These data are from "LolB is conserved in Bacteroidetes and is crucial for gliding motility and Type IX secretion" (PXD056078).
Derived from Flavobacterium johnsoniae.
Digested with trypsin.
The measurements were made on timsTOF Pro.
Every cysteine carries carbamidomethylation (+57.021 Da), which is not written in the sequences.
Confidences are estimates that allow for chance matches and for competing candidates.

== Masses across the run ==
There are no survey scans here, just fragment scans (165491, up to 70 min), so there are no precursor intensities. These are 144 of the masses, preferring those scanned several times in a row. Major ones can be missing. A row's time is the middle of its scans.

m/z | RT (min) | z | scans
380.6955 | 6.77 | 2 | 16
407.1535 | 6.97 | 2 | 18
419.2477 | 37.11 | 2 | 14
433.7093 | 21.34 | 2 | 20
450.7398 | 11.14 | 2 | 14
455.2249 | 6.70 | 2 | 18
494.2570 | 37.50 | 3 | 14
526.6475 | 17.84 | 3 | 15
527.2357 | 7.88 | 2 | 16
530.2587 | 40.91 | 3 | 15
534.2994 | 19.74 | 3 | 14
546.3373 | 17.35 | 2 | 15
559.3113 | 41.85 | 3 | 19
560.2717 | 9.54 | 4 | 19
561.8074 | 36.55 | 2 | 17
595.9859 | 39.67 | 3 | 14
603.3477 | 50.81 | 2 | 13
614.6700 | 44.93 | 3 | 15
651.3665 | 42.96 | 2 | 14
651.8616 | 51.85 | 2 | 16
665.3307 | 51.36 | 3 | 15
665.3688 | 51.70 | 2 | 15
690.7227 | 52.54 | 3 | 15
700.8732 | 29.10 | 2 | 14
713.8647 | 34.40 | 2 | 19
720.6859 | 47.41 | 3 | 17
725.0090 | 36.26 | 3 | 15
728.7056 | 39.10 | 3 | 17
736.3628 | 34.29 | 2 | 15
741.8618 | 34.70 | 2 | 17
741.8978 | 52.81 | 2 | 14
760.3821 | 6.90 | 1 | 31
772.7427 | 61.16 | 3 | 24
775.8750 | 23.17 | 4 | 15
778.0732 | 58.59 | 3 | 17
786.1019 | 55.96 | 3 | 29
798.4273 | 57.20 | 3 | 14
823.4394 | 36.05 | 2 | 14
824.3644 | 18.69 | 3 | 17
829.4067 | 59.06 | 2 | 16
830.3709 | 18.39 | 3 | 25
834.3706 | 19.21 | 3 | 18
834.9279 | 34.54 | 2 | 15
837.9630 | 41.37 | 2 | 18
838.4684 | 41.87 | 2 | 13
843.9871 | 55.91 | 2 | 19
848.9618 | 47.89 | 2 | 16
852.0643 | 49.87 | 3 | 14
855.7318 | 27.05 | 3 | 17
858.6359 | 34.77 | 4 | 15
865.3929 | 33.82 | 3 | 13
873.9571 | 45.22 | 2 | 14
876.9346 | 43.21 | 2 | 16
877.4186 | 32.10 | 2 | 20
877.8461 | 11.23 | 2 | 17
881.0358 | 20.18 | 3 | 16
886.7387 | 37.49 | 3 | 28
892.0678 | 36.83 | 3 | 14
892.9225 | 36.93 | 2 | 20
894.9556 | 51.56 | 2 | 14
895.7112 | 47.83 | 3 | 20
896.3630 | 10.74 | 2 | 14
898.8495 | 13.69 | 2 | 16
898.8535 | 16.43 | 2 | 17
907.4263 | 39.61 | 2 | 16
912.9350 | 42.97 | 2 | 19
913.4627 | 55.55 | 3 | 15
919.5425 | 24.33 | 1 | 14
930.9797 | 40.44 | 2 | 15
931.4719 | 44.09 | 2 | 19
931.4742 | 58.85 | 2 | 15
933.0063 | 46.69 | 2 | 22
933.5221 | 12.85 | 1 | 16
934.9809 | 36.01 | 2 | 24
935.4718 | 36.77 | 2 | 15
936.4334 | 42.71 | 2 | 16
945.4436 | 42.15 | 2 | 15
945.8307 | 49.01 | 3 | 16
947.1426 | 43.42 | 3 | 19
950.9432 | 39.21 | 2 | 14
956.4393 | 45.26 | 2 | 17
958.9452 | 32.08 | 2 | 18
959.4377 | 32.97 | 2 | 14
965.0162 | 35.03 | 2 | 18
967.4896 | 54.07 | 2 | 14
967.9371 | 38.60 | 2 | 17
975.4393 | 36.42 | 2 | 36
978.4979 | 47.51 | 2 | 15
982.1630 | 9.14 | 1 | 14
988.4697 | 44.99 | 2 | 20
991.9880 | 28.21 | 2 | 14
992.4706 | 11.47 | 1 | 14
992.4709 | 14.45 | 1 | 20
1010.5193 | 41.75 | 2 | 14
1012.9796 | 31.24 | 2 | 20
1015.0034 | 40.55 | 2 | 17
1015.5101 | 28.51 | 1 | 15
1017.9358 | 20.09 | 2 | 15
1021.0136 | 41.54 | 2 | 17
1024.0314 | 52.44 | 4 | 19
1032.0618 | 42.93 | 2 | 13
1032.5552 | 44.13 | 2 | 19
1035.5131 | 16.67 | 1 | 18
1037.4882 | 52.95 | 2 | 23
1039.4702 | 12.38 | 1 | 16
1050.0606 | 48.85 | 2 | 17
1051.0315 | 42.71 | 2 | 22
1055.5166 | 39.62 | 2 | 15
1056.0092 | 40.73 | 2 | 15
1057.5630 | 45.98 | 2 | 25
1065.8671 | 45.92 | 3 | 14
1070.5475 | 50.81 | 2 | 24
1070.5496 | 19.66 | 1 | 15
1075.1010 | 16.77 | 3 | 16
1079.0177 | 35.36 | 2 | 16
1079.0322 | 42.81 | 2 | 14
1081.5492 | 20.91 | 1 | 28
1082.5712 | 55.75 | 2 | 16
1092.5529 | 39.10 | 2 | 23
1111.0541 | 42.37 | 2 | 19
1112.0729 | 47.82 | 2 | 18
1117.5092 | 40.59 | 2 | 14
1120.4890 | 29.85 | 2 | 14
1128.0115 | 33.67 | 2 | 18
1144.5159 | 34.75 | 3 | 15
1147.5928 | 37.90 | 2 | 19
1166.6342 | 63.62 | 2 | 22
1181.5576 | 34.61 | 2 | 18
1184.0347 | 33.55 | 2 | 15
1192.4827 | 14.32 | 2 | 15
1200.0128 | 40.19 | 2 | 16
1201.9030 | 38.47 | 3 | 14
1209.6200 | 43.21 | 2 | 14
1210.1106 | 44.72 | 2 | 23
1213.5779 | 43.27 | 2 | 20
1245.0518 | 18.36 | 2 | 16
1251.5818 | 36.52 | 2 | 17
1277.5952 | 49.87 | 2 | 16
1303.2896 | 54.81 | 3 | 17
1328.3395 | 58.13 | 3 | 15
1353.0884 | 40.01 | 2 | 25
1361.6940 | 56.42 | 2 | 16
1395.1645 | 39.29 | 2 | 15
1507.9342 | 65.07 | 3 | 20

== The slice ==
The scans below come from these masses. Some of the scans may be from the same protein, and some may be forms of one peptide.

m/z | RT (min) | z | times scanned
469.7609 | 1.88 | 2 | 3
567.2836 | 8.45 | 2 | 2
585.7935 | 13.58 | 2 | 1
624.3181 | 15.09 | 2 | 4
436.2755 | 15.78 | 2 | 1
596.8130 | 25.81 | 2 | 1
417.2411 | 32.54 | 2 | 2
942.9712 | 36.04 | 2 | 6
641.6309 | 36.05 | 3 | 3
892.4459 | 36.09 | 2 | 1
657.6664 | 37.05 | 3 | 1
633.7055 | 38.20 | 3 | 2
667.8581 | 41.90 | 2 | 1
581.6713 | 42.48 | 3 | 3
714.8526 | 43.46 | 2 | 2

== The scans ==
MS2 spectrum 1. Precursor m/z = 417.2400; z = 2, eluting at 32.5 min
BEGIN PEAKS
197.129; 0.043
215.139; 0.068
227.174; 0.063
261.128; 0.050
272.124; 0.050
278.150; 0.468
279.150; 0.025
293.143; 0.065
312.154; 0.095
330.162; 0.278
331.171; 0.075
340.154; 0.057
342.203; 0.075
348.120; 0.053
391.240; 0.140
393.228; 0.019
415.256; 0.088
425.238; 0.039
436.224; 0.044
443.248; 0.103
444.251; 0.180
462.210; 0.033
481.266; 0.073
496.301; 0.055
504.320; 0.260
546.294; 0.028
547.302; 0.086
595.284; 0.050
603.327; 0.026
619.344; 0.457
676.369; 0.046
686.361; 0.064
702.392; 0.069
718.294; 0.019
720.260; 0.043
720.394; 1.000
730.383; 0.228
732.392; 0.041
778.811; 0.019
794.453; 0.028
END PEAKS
Assigned peaks: b2-H2O+ 197.13, b2+ 215.14, internal LL 227.17, y2-NH3+ 261.13, y2+ 278.15, b3-H2O+ 312.15, b3+ 330.16, internal DLL 342.20, y3+ 391.24, a4+ 415.26, b4-H2O+ 425.24, b4+ 443.25, y4+ 504.32, y5+ 619.34, y6-H2O+ 702.39, y6+ 720.39
Match: LTDLLMK - 0.90

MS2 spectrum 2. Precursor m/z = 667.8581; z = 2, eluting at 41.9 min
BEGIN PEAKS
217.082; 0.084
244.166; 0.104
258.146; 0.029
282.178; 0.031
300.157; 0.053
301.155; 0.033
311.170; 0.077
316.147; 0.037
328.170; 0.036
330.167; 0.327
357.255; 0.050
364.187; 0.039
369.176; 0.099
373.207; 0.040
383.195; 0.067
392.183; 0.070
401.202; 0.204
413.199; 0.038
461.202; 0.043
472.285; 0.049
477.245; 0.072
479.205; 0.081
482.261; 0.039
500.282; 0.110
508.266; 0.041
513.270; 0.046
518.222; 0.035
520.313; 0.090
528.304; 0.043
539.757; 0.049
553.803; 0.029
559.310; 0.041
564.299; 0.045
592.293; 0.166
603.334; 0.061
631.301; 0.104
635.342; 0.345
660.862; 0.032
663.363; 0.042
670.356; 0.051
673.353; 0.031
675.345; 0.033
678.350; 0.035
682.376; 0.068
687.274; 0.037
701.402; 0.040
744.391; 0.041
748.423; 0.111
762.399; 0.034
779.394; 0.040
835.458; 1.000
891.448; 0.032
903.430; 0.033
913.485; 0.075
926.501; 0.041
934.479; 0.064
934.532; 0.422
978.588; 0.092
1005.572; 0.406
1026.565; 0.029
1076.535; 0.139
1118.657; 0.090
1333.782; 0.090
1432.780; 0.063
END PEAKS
Assigned peaks: b2+ 217.08, y2+ 244.17, internal AVS 258.15, internal DLA 300.16, b3+ 330.17, y3+ 357.26, a4+ 373.21, b4-H2O+ 383.20, internal IDY 392.18, b4+ 401.20, b5-H2O+ 482.26, y4+ 520.31, y5+ 635.34, b7-H2O+ 682.38, y6+ 748.42, y7+ 835.46, y8+ 934.53, y9+ 1005.57, y10+ 1118.66
Match: TDLAVSIDYIPK - 0.90

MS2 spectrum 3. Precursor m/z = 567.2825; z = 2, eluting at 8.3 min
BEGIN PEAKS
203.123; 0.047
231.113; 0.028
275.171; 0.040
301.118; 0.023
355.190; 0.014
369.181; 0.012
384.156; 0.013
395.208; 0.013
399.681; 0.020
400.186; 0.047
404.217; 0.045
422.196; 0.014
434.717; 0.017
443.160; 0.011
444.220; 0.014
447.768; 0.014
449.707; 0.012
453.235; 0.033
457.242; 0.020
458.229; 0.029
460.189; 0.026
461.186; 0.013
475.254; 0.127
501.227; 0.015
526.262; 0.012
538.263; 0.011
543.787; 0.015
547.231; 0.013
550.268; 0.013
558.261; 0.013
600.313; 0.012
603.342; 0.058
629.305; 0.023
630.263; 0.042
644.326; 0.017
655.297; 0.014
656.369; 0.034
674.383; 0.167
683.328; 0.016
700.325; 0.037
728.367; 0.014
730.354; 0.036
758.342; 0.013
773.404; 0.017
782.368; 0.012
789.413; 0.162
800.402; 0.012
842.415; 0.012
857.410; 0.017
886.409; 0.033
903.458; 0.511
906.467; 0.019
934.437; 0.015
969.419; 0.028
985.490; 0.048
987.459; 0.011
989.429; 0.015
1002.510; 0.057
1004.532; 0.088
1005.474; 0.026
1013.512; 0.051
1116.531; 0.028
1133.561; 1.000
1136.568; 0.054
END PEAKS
Assigned peaks: a2+ 203.12, b2+ 231.11, y3+ 275.17, y8++ 395.21, y4+ 404.22, b4-NH3+ 443.16, y5-H2O+ 457.24, y5-NH3+ 458.23, b4+ 460.19, y5+ 475.25, y6+ 603.34, y7-H2O+ 656.37, y7+ 674.38, b7+ 730.35, y8+ 789.41, y9-NH3+ 886.41, y9+ 903.46, y10-NH3+ 985.49, b10+ 987.46, y10+ 1002.51, parent+ 1133.56
Match: MVNDAKAEAGK - 0.99

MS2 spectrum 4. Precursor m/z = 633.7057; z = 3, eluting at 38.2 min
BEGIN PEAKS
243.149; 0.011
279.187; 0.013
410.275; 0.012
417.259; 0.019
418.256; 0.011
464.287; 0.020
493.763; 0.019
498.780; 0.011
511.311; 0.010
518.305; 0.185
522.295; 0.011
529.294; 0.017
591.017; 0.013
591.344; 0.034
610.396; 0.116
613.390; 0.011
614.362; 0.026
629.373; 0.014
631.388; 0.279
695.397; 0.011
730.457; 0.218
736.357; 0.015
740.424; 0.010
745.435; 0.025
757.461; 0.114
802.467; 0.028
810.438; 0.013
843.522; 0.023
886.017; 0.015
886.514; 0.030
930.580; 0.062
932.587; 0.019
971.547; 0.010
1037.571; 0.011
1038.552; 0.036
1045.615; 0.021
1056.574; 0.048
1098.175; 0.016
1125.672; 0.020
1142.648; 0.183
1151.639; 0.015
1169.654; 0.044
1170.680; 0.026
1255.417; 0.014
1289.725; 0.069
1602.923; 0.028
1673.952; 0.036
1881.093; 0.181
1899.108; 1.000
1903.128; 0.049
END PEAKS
Assigned peaks: b3-H2O+ 279.19, b4+ 410.28, y3+ 417.26, y4+ 518.31, b6+ 610.40, y5-H2O+ 613.39, y5-NH3+ 614.36, y5+ 631.39, y6+ 730.46, b7-NH3+ 740.42, y13++ 745.44, b7+ 757.46, y16++ 886.02, y16++ M+1 886.51, y8+ 930.58, b10-H2O+ 1038.55, y9+ 1045.62, b10+ 1056.57, y10+ 1142.65, b11-H2O+ 1151.64, b11+ 1169.65, y11+ 1289.73, y14+ 1602.92, y15+ 1673.95, parent+ 1899.11
Match: KPAITVFPDSIVLTNKR - 0.99

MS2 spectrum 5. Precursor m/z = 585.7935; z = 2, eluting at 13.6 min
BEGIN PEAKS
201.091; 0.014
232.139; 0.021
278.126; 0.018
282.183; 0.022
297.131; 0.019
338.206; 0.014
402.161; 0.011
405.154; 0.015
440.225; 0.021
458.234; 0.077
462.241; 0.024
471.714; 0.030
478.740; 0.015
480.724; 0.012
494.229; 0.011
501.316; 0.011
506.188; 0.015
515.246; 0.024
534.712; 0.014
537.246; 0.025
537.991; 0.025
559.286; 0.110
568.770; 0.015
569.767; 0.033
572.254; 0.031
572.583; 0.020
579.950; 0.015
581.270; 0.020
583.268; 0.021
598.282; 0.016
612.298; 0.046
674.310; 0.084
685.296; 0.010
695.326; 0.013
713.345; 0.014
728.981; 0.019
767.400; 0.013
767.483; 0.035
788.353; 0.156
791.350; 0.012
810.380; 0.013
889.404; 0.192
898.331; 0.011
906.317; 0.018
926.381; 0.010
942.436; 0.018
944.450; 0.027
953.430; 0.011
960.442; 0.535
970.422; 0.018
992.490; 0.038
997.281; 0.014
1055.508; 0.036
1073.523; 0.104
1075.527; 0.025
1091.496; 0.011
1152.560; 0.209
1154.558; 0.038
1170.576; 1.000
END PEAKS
Assigned peaks: y2+ 232.14, b3+ 282.18, internal ATND 402.16, y4-H2O+ 440.23, y4+ 458.23, y9-H2O++ 471.71, y9++ 480.72, y5+ 559.29, b6+ 612.30, y6+ 674.31, b7-H2O+ 695.33, b7+ 713.35, y7+ 788.35, y8+ 889.40, y9-H2O+ 942.44, y9+ 960.44, y10-H2O+ 1055.51, y10+ 1073.52, parent+ 1170.58
Match: PIATNDTPEGR - 0.99

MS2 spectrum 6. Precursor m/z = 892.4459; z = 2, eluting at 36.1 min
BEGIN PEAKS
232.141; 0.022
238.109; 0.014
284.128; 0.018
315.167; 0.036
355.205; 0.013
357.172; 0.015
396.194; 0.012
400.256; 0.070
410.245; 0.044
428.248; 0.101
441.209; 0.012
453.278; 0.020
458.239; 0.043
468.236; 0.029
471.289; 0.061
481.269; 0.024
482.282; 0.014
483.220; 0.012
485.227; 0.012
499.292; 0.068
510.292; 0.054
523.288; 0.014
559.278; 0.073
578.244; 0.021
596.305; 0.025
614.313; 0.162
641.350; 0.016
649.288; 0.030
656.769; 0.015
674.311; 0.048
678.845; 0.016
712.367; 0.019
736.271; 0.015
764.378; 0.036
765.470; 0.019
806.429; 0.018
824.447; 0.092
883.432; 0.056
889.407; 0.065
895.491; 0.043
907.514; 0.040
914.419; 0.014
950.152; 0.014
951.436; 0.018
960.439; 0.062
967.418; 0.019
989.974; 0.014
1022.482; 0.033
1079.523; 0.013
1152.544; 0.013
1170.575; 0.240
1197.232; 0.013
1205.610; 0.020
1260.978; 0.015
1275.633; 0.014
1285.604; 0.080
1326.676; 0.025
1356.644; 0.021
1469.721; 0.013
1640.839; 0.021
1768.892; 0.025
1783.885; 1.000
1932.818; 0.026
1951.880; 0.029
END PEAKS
Compared with scan 5, the neutral mass is about 613.30 Da heavier. Shared peaks include scan 5's y2+, y4+, y5+, y6+, y8+ and y9+. Moved by the same mass: that scan's b3+ to 895.49 (b10+ here), b7+ to 1326.68 (b14+ here).
Assigned peaks: y2+ 232.14, b4+ 315.17, a5+ 400.26, b5-H2O+ 410.25, b5+ 428.25, y4-NH3+ 441.21, y4+ 458.24, b6-H2O+ 481.27, b6+ 499.29, y5+ 559.28, b7-H2O+ 596.31, b7+ 614.31, y6+ 674.31, b9-H2O+ 806.43, b9+ 824.45, parent-H2O++ 883.43, y8+ 889.41, b10+ 895.49, y9+ 960.44, y11-H2O+ 1152.54, y11+ 1170.58, y12+ 1285.60, b14+ 1326.68, y13+ 1356.64, y14+ 1469.72, parent+ 1783.89
Match: SGLGIADPIATNDTPEGR - 0.99

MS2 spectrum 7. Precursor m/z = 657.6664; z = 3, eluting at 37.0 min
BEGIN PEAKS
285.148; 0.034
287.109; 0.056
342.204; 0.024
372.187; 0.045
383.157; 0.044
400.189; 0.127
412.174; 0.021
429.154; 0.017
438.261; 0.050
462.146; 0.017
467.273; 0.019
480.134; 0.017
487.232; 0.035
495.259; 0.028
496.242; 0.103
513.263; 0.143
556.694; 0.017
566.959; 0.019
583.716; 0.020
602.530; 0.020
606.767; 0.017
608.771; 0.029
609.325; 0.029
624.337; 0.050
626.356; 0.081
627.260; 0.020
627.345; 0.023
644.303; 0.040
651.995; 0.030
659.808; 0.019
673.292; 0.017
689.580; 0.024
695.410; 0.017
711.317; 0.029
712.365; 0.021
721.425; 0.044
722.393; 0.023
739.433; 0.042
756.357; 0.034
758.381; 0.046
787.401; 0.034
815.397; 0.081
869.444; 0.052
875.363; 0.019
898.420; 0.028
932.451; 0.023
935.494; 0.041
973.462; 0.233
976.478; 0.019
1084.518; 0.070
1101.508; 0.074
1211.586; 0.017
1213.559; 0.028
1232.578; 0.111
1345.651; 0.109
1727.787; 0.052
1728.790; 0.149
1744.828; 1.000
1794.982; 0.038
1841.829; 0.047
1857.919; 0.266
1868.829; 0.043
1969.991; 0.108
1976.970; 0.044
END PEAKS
Assigned peaks: b3+ 342.20, y8++ 487.23, b5-H2O+ 495.26, b5-NH3+ 496.24, b5+ 513.26, b6-NH3+ 609.33, y5+ 624.34, b6+ 626.36, parent-NH3+++ 652.00, b7-H2O+ 721.43, b7+ 739.43, y13++ 758.38, y6+ 787.40, y14++ 815.40, y7-H2O+ 898.42, y8+ 973.46, y9+ 1101.51, y10+ 1232.58, y11+ 1345.65, y15-NH3+ 1727.79, y15+ 1744.83, y16+ 1857.92
Match: LLDNGLIMQGEYDAYKK - 0.99

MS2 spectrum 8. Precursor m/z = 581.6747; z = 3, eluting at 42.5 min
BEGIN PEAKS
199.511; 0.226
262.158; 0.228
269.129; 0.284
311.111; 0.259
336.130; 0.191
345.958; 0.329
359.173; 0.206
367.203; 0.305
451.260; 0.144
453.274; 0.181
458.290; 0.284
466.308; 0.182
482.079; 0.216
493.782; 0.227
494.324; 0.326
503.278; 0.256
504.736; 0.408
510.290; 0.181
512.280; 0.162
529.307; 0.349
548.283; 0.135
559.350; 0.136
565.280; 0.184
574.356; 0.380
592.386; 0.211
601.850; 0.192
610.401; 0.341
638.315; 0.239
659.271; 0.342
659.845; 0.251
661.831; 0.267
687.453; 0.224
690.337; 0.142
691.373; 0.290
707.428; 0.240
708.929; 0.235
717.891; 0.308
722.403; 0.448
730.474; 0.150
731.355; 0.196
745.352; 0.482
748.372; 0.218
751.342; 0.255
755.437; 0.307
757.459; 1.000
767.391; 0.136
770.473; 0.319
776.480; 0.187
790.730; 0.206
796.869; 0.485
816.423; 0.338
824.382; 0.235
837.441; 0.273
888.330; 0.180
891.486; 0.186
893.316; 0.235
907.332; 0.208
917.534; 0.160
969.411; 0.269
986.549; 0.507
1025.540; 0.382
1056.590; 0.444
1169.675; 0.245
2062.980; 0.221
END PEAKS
Compared with scan 4, the neutral mass is about 156.09 Da lighter. The peaks in common include scan 4's b6+, b7+, b10+ and b11+. Moved by the same mass: that scan's y6+ to 574.36 (y5+ here), y10+ to 986.55 (y9+ here).
Assigned peaks: y9++ 493.78, internal PDSIV 512.28, y5+ 574.36, b6-H2O+ 592.39, b6+ 610.40, y6+ 687.45, b7+ 757.46, y9+ 986.55, b10+ 1056.59, b11+ 1169.68
Match: KPAITVFPDSIVLTNK - 0.90

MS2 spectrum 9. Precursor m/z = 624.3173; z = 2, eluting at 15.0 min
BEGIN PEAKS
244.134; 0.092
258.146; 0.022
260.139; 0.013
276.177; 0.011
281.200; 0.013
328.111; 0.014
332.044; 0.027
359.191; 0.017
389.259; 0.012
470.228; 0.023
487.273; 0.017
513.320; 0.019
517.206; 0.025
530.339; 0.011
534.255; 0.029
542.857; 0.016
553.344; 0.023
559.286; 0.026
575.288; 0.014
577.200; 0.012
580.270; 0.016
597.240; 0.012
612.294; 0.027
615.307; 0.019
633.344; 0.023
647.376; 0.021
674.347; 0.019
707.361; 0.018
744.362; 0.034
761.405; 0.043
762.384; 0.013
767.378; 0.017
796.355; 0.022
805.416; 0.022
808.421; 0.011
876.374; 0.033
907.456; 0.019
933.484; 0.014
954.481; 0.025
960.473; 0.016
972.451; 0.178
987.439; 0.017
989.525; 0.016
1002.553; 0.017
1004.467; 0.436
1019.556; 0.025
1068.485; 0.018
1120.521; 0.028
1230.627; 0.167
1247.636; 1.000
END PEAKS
Assigned peaks: y3+ 359.19, b3+ 389.26, y4-NH3+ 470.23, parent-H2O++ 615.31, b6-NH3+ 744.36, y8+ 972.45, b8-NH3+ 987.44, b8+ 1004.47
Match: KFLNEEQDPK - 0.90

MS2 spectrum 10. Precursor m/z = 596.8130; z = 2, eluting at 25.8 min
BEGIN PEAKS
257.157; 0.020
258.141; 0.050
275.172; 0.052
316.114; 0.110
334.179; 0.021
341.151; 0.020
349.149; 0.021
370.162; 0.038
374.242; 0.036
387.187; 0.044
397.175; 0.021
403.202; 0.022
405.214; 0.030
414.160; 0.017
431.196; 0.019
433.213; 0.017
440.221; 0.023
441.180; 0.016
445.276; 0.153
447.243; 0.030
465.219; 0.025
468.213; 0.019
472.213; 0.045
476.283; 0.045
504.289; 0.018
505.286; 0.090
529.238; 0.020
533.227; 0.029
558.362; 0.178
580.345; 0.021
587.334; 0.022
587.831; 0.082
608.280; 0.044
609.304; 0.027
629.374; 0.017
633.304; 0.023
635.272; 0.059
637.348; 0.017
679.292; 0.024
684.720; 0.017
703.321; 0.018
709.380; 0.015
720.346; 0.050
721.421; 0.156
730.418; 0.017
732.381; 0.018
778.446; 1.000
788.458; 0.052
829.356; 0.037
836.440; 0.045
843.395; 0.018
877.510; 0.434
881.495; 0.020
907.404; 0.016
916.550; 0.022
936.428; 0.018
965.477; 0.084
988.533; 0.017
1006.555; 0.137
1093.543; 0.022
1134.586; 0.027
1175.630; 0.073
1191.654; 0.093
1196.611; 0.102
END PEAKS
Assigned peaks: y2-NH3+ 258.14, y2+ 275.17, b3+ 316.11, internal GYI 334.18, y3+ 374.24, b4-H2O+ 397.18, internal GYIA 405.21, y4+ 445.28, y5+ 558.36, b6+ 635.27, y6+ 721.42, y7+ 778.45, y8+ 877.51, y9-H2O+ 988.53, y9+ 1006.56
Match: GEEVGYIAVQK - 0.99

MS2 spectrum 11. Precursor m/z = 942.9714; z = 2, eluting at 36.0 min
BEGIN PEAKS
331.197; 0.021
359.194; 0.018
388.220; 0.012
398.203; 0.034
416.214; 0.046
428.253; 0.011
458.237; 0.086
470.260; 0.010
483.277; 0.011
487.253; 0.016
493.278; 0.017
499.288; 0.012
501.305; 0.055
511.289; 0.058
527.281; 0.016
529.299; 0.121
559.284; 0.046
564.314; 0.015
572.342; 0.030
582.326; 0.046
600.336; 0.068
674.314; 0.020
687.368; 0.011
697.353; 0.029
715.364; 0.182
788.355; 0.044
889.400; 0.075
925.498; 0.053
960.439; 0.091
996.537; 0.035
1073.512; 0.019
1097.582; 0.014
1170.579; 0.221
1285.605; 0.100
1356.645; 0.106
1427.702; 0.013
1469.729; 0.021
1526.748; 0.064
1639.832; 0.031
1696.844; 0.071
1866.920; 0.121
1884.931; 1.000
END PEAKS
Compared with scan 6, this peptide measures about 101.05 Da heavier. Recurring here: that scan's y5+, y6+, y8+, y9+, y11+, y12+, y13+ and y14+. Shifted by that mass: scan 6's b4+ to 416.21 (b5+ here), b5+ to 529.30 (b6+ here), b6+ to 600.34 (b7+ here), b7+ to 715.36 (b8+ here), b9+ to 925.50 (b10+ here).
Assigned peaks: a4+ 331.20, b4+ 359.19, a5+ 388.22, b5-H2O+ 398.20, b5+ 416.21, y4+ 458.24, a6+ 501.31, b6-H2O+ 511.29, b6+ 529.30, y5+ 559.28, a7+ 572.34, b7-H2O+ 582.33, b7+ 600.34, y6+ 674.31, a8+ 687.37, b8-H2O+ 697.35, b8+ 715.36, y7+ 788.36, y8+ 889.40, b10+ 925.50, y9+ 960.44, b11+ 996.54, b12+ 1097.58, y11+ 1170.58, y12+ 1285.61, y13+ 1356.65, b15+ 1427.70, y14+ 1469.73, y15+ 1526.75, y16+ 1639.83, y17+ 1696.84, parent+ 1884.93
Match: TSGLGIADPIATNDTPEGR - 0.99

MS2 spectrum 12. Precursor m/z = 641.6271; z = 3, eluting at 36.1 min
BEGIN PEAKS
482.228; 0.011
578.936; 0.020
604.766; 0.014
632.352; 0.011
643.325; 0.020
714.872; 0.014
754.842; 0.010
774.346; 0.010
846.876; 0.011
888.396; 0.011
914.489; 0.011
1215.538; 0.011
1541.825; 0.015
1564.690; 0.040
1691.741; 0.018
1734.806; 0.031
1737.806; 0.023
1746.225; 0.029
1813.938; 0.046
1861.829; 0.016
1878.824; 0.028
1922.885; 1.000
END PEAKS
Assigned peaks: y17+++ 578.94, y15-NH3++ 774.35, y15+ 1564.69, b17+ 1691.74, y17+ 1734.81, parent+ 1922.89
Match: TSGLGIADPIATNDTPEGR with a calcium ion in place of two protons (+37.947 Da) (unlocalised) - 0.25

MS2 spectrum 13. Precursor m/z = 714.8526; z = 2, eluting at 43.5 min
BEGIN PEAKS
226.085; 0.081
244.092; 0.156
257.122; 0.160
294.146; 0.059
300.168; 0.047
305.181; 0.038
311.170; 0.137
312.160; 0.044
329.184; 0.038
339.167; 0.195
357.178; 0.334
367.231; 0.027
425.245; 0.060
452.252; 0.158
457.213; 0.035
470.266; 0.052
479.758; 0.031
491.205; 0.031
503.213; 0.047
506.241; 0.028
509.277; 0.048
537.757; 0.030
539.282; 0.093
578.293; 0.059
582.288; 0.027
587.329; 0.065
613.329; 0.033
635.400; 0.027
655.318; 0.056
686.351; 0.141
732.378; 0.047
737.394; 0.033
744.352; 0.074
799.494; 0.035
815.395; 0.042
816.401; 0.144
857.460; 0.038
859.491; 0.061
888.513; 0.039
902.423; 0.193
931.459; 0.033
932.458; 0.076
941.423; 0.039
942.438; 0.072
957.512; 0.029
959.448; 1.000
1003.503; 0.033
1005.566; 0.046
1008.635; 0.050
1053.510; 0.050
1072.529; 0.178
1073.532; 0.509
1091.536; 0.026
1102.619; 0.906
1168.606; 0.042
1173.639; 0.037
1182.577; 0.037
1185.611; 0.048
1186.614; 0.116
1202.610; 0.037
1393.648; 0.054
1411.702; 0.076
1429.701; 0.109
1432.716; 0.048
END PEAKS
Assigned peaks: b2-H2O+ 226.09, b2+ 244.09, y3+ 305.18, a3+ 329.18, b3-H2O+ 339.17, b3+ 357.18, y4+ 452.25, b4+ 470.27, b5-H2O+ 509.28, y5+ 539.28, y6+ 686.35, y7+ 815.40, y8+ 902.42, y9-H2O+ 941.42, y9+ 959.45, y10+ 1072.53, y11-NH3+ 1168.61, y11+ 1185.61
Match: ENILGSEFSFGTK - 0.99

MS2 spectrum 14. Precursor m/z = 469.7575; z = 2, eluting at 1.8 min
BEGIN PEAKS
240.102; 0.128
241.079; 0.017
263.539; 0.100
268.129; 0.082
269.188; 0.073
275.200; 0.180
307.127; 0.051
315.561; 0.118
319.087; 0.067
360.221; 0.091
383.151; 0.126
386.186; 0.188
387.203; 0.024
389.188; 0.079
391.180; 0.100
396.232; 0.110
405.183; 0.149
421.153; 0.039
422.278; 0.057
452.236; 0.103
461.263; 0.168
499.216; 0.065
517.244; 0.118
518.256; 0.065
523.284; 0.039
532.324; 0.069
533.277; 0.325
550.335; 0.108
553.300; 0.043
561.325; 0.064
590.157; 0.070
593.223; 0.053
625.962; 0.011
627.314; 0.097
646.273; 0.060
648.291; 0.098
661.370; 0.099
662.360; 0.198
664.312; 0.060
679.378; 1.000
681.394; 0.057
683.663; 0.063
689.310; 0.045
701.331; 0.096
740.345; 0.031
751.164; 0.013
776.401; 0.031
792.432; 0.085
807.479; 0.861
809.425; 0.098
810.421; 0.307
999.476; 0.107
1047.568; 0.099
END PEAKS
Assigned peaks: b3+ 389.19, y3+ 422.28, b4+ 517.24, y4-H2O+ 532.32, y4+ 550.34, y5-H2O+ 661.37, b5+ 664.31, y5+ 679.38, y6+ 807.48
Match: MKEQFKK - 0.99

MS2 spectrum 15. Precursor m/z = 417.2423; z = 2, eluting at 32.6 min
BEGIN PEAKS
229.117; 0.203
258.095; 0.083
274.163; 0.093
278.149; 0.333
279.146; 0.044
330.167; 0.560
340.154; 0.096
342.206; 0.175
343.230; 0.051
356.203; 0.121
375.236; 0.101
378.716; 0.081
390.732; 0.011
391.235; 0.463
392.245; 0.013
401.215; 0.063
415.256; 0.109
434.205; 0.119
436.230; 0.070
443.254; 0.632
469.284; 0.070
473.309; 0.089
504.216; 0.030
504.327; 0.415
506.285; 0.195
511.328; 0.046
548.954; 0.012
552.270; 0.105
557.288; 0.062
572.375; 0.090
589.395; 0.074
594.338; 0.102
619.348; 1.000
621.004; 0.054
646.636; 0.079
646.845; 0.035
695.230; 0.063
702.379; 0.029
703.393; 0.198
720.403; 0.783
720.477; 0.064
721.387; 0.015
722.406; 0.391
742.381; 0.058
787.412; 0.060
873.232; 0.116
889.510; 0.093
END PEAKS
The same precursor as scan 1 and at about the same time. Shared peaks include scan 1's b3+, b4+, y2+, y3+, y4+, y5+ and y6+.
Assigned peaks: internal DL 229.12, y2+ 278.15, b3+ 330.17, internal DLL 342.21, y3+ 391.24, a4+ 415.26, b4+ 443.25, y4+ 504.33, y5+ 619.35, y6-H2O+ 702.38, y6+ 720.40
Match: LTDLLMK - 0.99

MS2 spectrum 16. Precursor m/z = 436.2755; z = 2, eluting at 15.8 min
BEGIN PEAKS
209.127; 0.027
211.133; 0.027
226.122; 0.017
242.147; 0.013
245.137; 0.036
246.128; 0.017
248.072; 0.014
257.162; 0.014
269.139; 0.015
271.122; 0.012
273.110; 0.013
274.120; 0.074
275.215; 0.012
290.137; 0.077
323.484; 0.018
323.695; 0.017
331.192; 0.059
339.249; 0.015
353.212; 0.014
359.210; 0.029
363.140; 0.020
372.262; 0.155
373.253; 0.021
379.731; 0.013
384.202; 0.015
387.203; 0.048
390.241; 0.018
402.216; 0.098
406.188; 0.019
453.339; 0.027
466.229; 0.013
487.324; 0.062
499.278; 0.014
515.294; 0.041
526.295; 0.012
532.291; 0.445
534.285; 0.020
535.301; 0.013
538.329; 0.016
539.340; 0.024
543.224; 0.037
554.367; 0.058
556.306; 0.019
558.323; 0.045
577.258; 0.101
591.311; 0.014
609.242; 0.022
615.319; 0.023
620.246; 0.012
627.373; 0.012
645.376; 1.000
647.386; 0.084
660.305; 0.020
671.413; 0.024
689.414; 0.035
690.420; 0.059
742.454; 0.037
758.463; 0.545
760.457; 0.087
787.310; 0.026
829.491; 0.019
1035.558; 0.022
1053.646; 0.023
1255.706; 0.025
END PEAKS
Assigned peaks: internal IC-CO 246.13, internal IC 274.12, y3+ 372.26, y6++ 379.73, internal ICK 402.22, y4+ 532.29, y5+ 645.38, y6+ 758.46
Match: IIICKPK - 0.55

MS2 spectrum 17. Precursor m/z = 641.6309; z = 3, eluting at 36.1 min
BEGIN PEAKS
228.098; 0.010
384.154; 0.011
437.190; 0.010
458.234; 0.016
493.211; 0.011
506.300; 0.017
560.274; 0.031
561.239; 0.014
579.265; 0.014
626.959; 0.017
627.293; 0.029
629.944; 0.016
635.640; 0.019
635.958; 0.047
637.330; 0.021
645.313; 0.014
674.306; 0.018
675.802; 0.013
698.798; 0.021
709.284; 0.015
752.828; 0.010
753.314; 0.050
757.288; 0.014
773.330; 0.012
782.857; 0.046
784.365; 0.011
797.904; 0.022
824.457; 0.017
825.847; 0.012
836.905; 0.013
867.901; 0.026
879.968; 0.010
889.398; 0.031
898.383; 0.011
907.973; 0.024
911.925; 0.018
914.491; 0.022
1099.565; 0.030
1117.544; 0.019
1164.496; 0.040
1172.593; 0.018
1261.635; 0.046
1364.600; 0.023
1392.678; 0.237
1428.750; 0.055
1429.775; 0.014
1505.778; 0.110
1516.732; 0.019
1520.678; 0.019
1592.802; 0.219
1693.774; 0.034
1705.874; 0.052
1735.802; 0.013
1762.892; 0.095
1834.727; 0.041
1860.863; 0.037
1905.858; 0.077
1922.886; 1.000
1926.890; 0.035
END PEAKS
Assigned peaks: b3-H2O+ 228.10, y4+ 458.23, parent-NH3+++ 635.96, y6+ 674.31, b8+ 753.31, y15++ 782.86, y17++ 867.90, y8+ 889.40, b14+ 1364.60, parent+ 1922.89
Match: TSGLGIADPIATNDTPEGR and a calcium ion in place of two protons (+37.947 Da), position not fixed by the fragments - 0.40

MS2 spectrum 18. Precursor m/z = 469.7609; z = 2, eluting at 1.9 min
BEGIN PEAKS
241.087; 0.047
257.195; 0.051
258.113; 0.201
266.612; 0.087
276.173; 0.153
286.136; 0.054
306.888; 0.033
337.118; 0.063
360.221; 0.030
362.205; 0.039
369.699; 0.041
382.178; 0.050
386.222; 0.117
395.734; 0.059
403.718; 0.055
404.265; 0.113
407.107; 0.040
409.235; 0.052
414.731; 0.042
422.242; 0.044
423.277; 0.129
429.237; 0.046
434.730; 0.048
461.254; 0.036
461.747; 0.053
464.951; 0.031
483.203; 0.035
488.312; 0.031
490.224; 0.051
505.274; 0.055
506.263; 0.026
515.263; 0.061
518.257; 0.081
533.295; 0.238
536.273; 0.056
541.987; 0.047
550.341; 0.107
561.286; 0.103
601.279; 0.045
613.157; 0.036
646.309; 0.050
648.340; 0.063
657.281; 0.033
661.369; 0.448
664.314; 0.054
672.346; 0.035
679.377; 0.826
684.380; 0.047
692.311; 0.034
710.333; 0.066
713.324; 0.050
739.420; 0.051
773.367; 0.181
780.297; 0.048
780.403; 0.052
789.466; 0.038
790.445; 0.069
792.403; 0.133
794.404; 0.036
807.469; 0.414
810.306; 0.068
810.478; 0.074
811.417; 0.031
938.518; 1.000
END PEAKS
Same precursor as scan 14 and at about the same time. The peaks in common include scan 14's b5+, y4+, y5+ and y6+.
Assigned peaks: y2-H2O+ 257.20, y6-NH3++ 395.73, y3-H2O+ 404.27, parent-NH3++ 461.25, y4+ 550.34, b5-H2O+ 646.31, y5-H2O+ 661.37, b5+ 664.31, y5+ 679.38, y6-H2O+ 789.47, y6-NH3+ 790.45, b6+ 792.40, y6+ 807.47, parent+ 938.52
Match: MKEQFKK - 0.95

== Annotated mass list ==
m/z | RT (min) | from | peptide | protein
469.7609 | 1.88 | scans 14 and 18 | MKEQFKK | YokE-like PH domain-containing protein (A0A1J7CMK0)
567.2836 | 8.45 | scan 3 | MVNDAKAEAGK | OmpA/MotB domain protein (A5FNC8)
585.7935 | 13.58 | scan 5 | PIATNDTPEGR | OmpA/MotB domain protein (A5FNC8)
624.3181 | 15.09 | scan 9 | KFLNEEQDPK | YokE-like PH domain-containing protein (A0A1J7CMK0)
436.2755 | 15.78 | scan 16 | IIICKPK (uncertain) | YokE-like PH domain-containing protein (A0A1J7CMK0), if the peptide is right
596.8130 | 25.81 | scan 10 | GEEVGYIAVQK | YokE-like PH domain-containing protein (A0A1J7CMK0)
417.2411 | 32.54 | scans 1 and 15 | LTDLLMK | YokE-like PH domain-containing protein (A0A1J7CMK0)
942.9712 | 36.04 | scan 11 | TSGLGIADPIATNDTPEGR | OmpA/MotB domain protein (A5FNC8)
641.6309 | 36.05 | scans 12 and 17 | TSGLGIADPIATNDTPEGR and a calcium ion in place of two protons (+37.947 Da), position not fixed by the fragments (only a guess) | OmpA/MotB domain protein (A5FNC8), if the peptide is right
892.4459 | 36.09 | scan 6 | SGLGIADPIATNDTPEGR | OmpA/MotB domain protein (A5FNC8)
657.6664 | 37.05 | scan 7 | LLDNGLIMQGEYDAYKK | YokE-like PH domain-containing protein (A0A1J7CMK0)
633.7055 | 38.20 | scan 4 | KPAITVFPDSIVLTNKR | YokE-like PH domain-containing protein (A0A1J7CMK0)
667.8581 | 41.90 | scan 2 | TDLAVSIDYIPK | YokE-like PH domain-containing protein (A0A1J7CMK0)
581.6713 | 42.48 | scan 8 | KPAITVFPDSIVLTNK | YokE-like PH domain-containing protein (A0A1J7CMK0)
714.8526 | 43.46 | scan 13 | ENILGSEFSFGTK | YokE-like PH domain-containing protein (A0A1J7CMK0)

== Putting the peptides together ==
- Scans 1, 2, 4, 7, 8, 9, 10, 13, 14, 15 and 18: 9 peptides of YokE-like PH domain-containing protein (BKM63_07825, A0A1J7CMK0). These scans cover residues 1-16, 25-59, 89-113 and 216-232 of its 238 residues. Scan 16 may belong here too.
- Scans 3, 5, 6 and 11: 4 peptides of OmpA/MotB domain protein (Fjoh_0258, A5FNC8). These scans cover residues 187-205 and 221-231 of its 231 residues. Scans 12 and 17 may belong here too.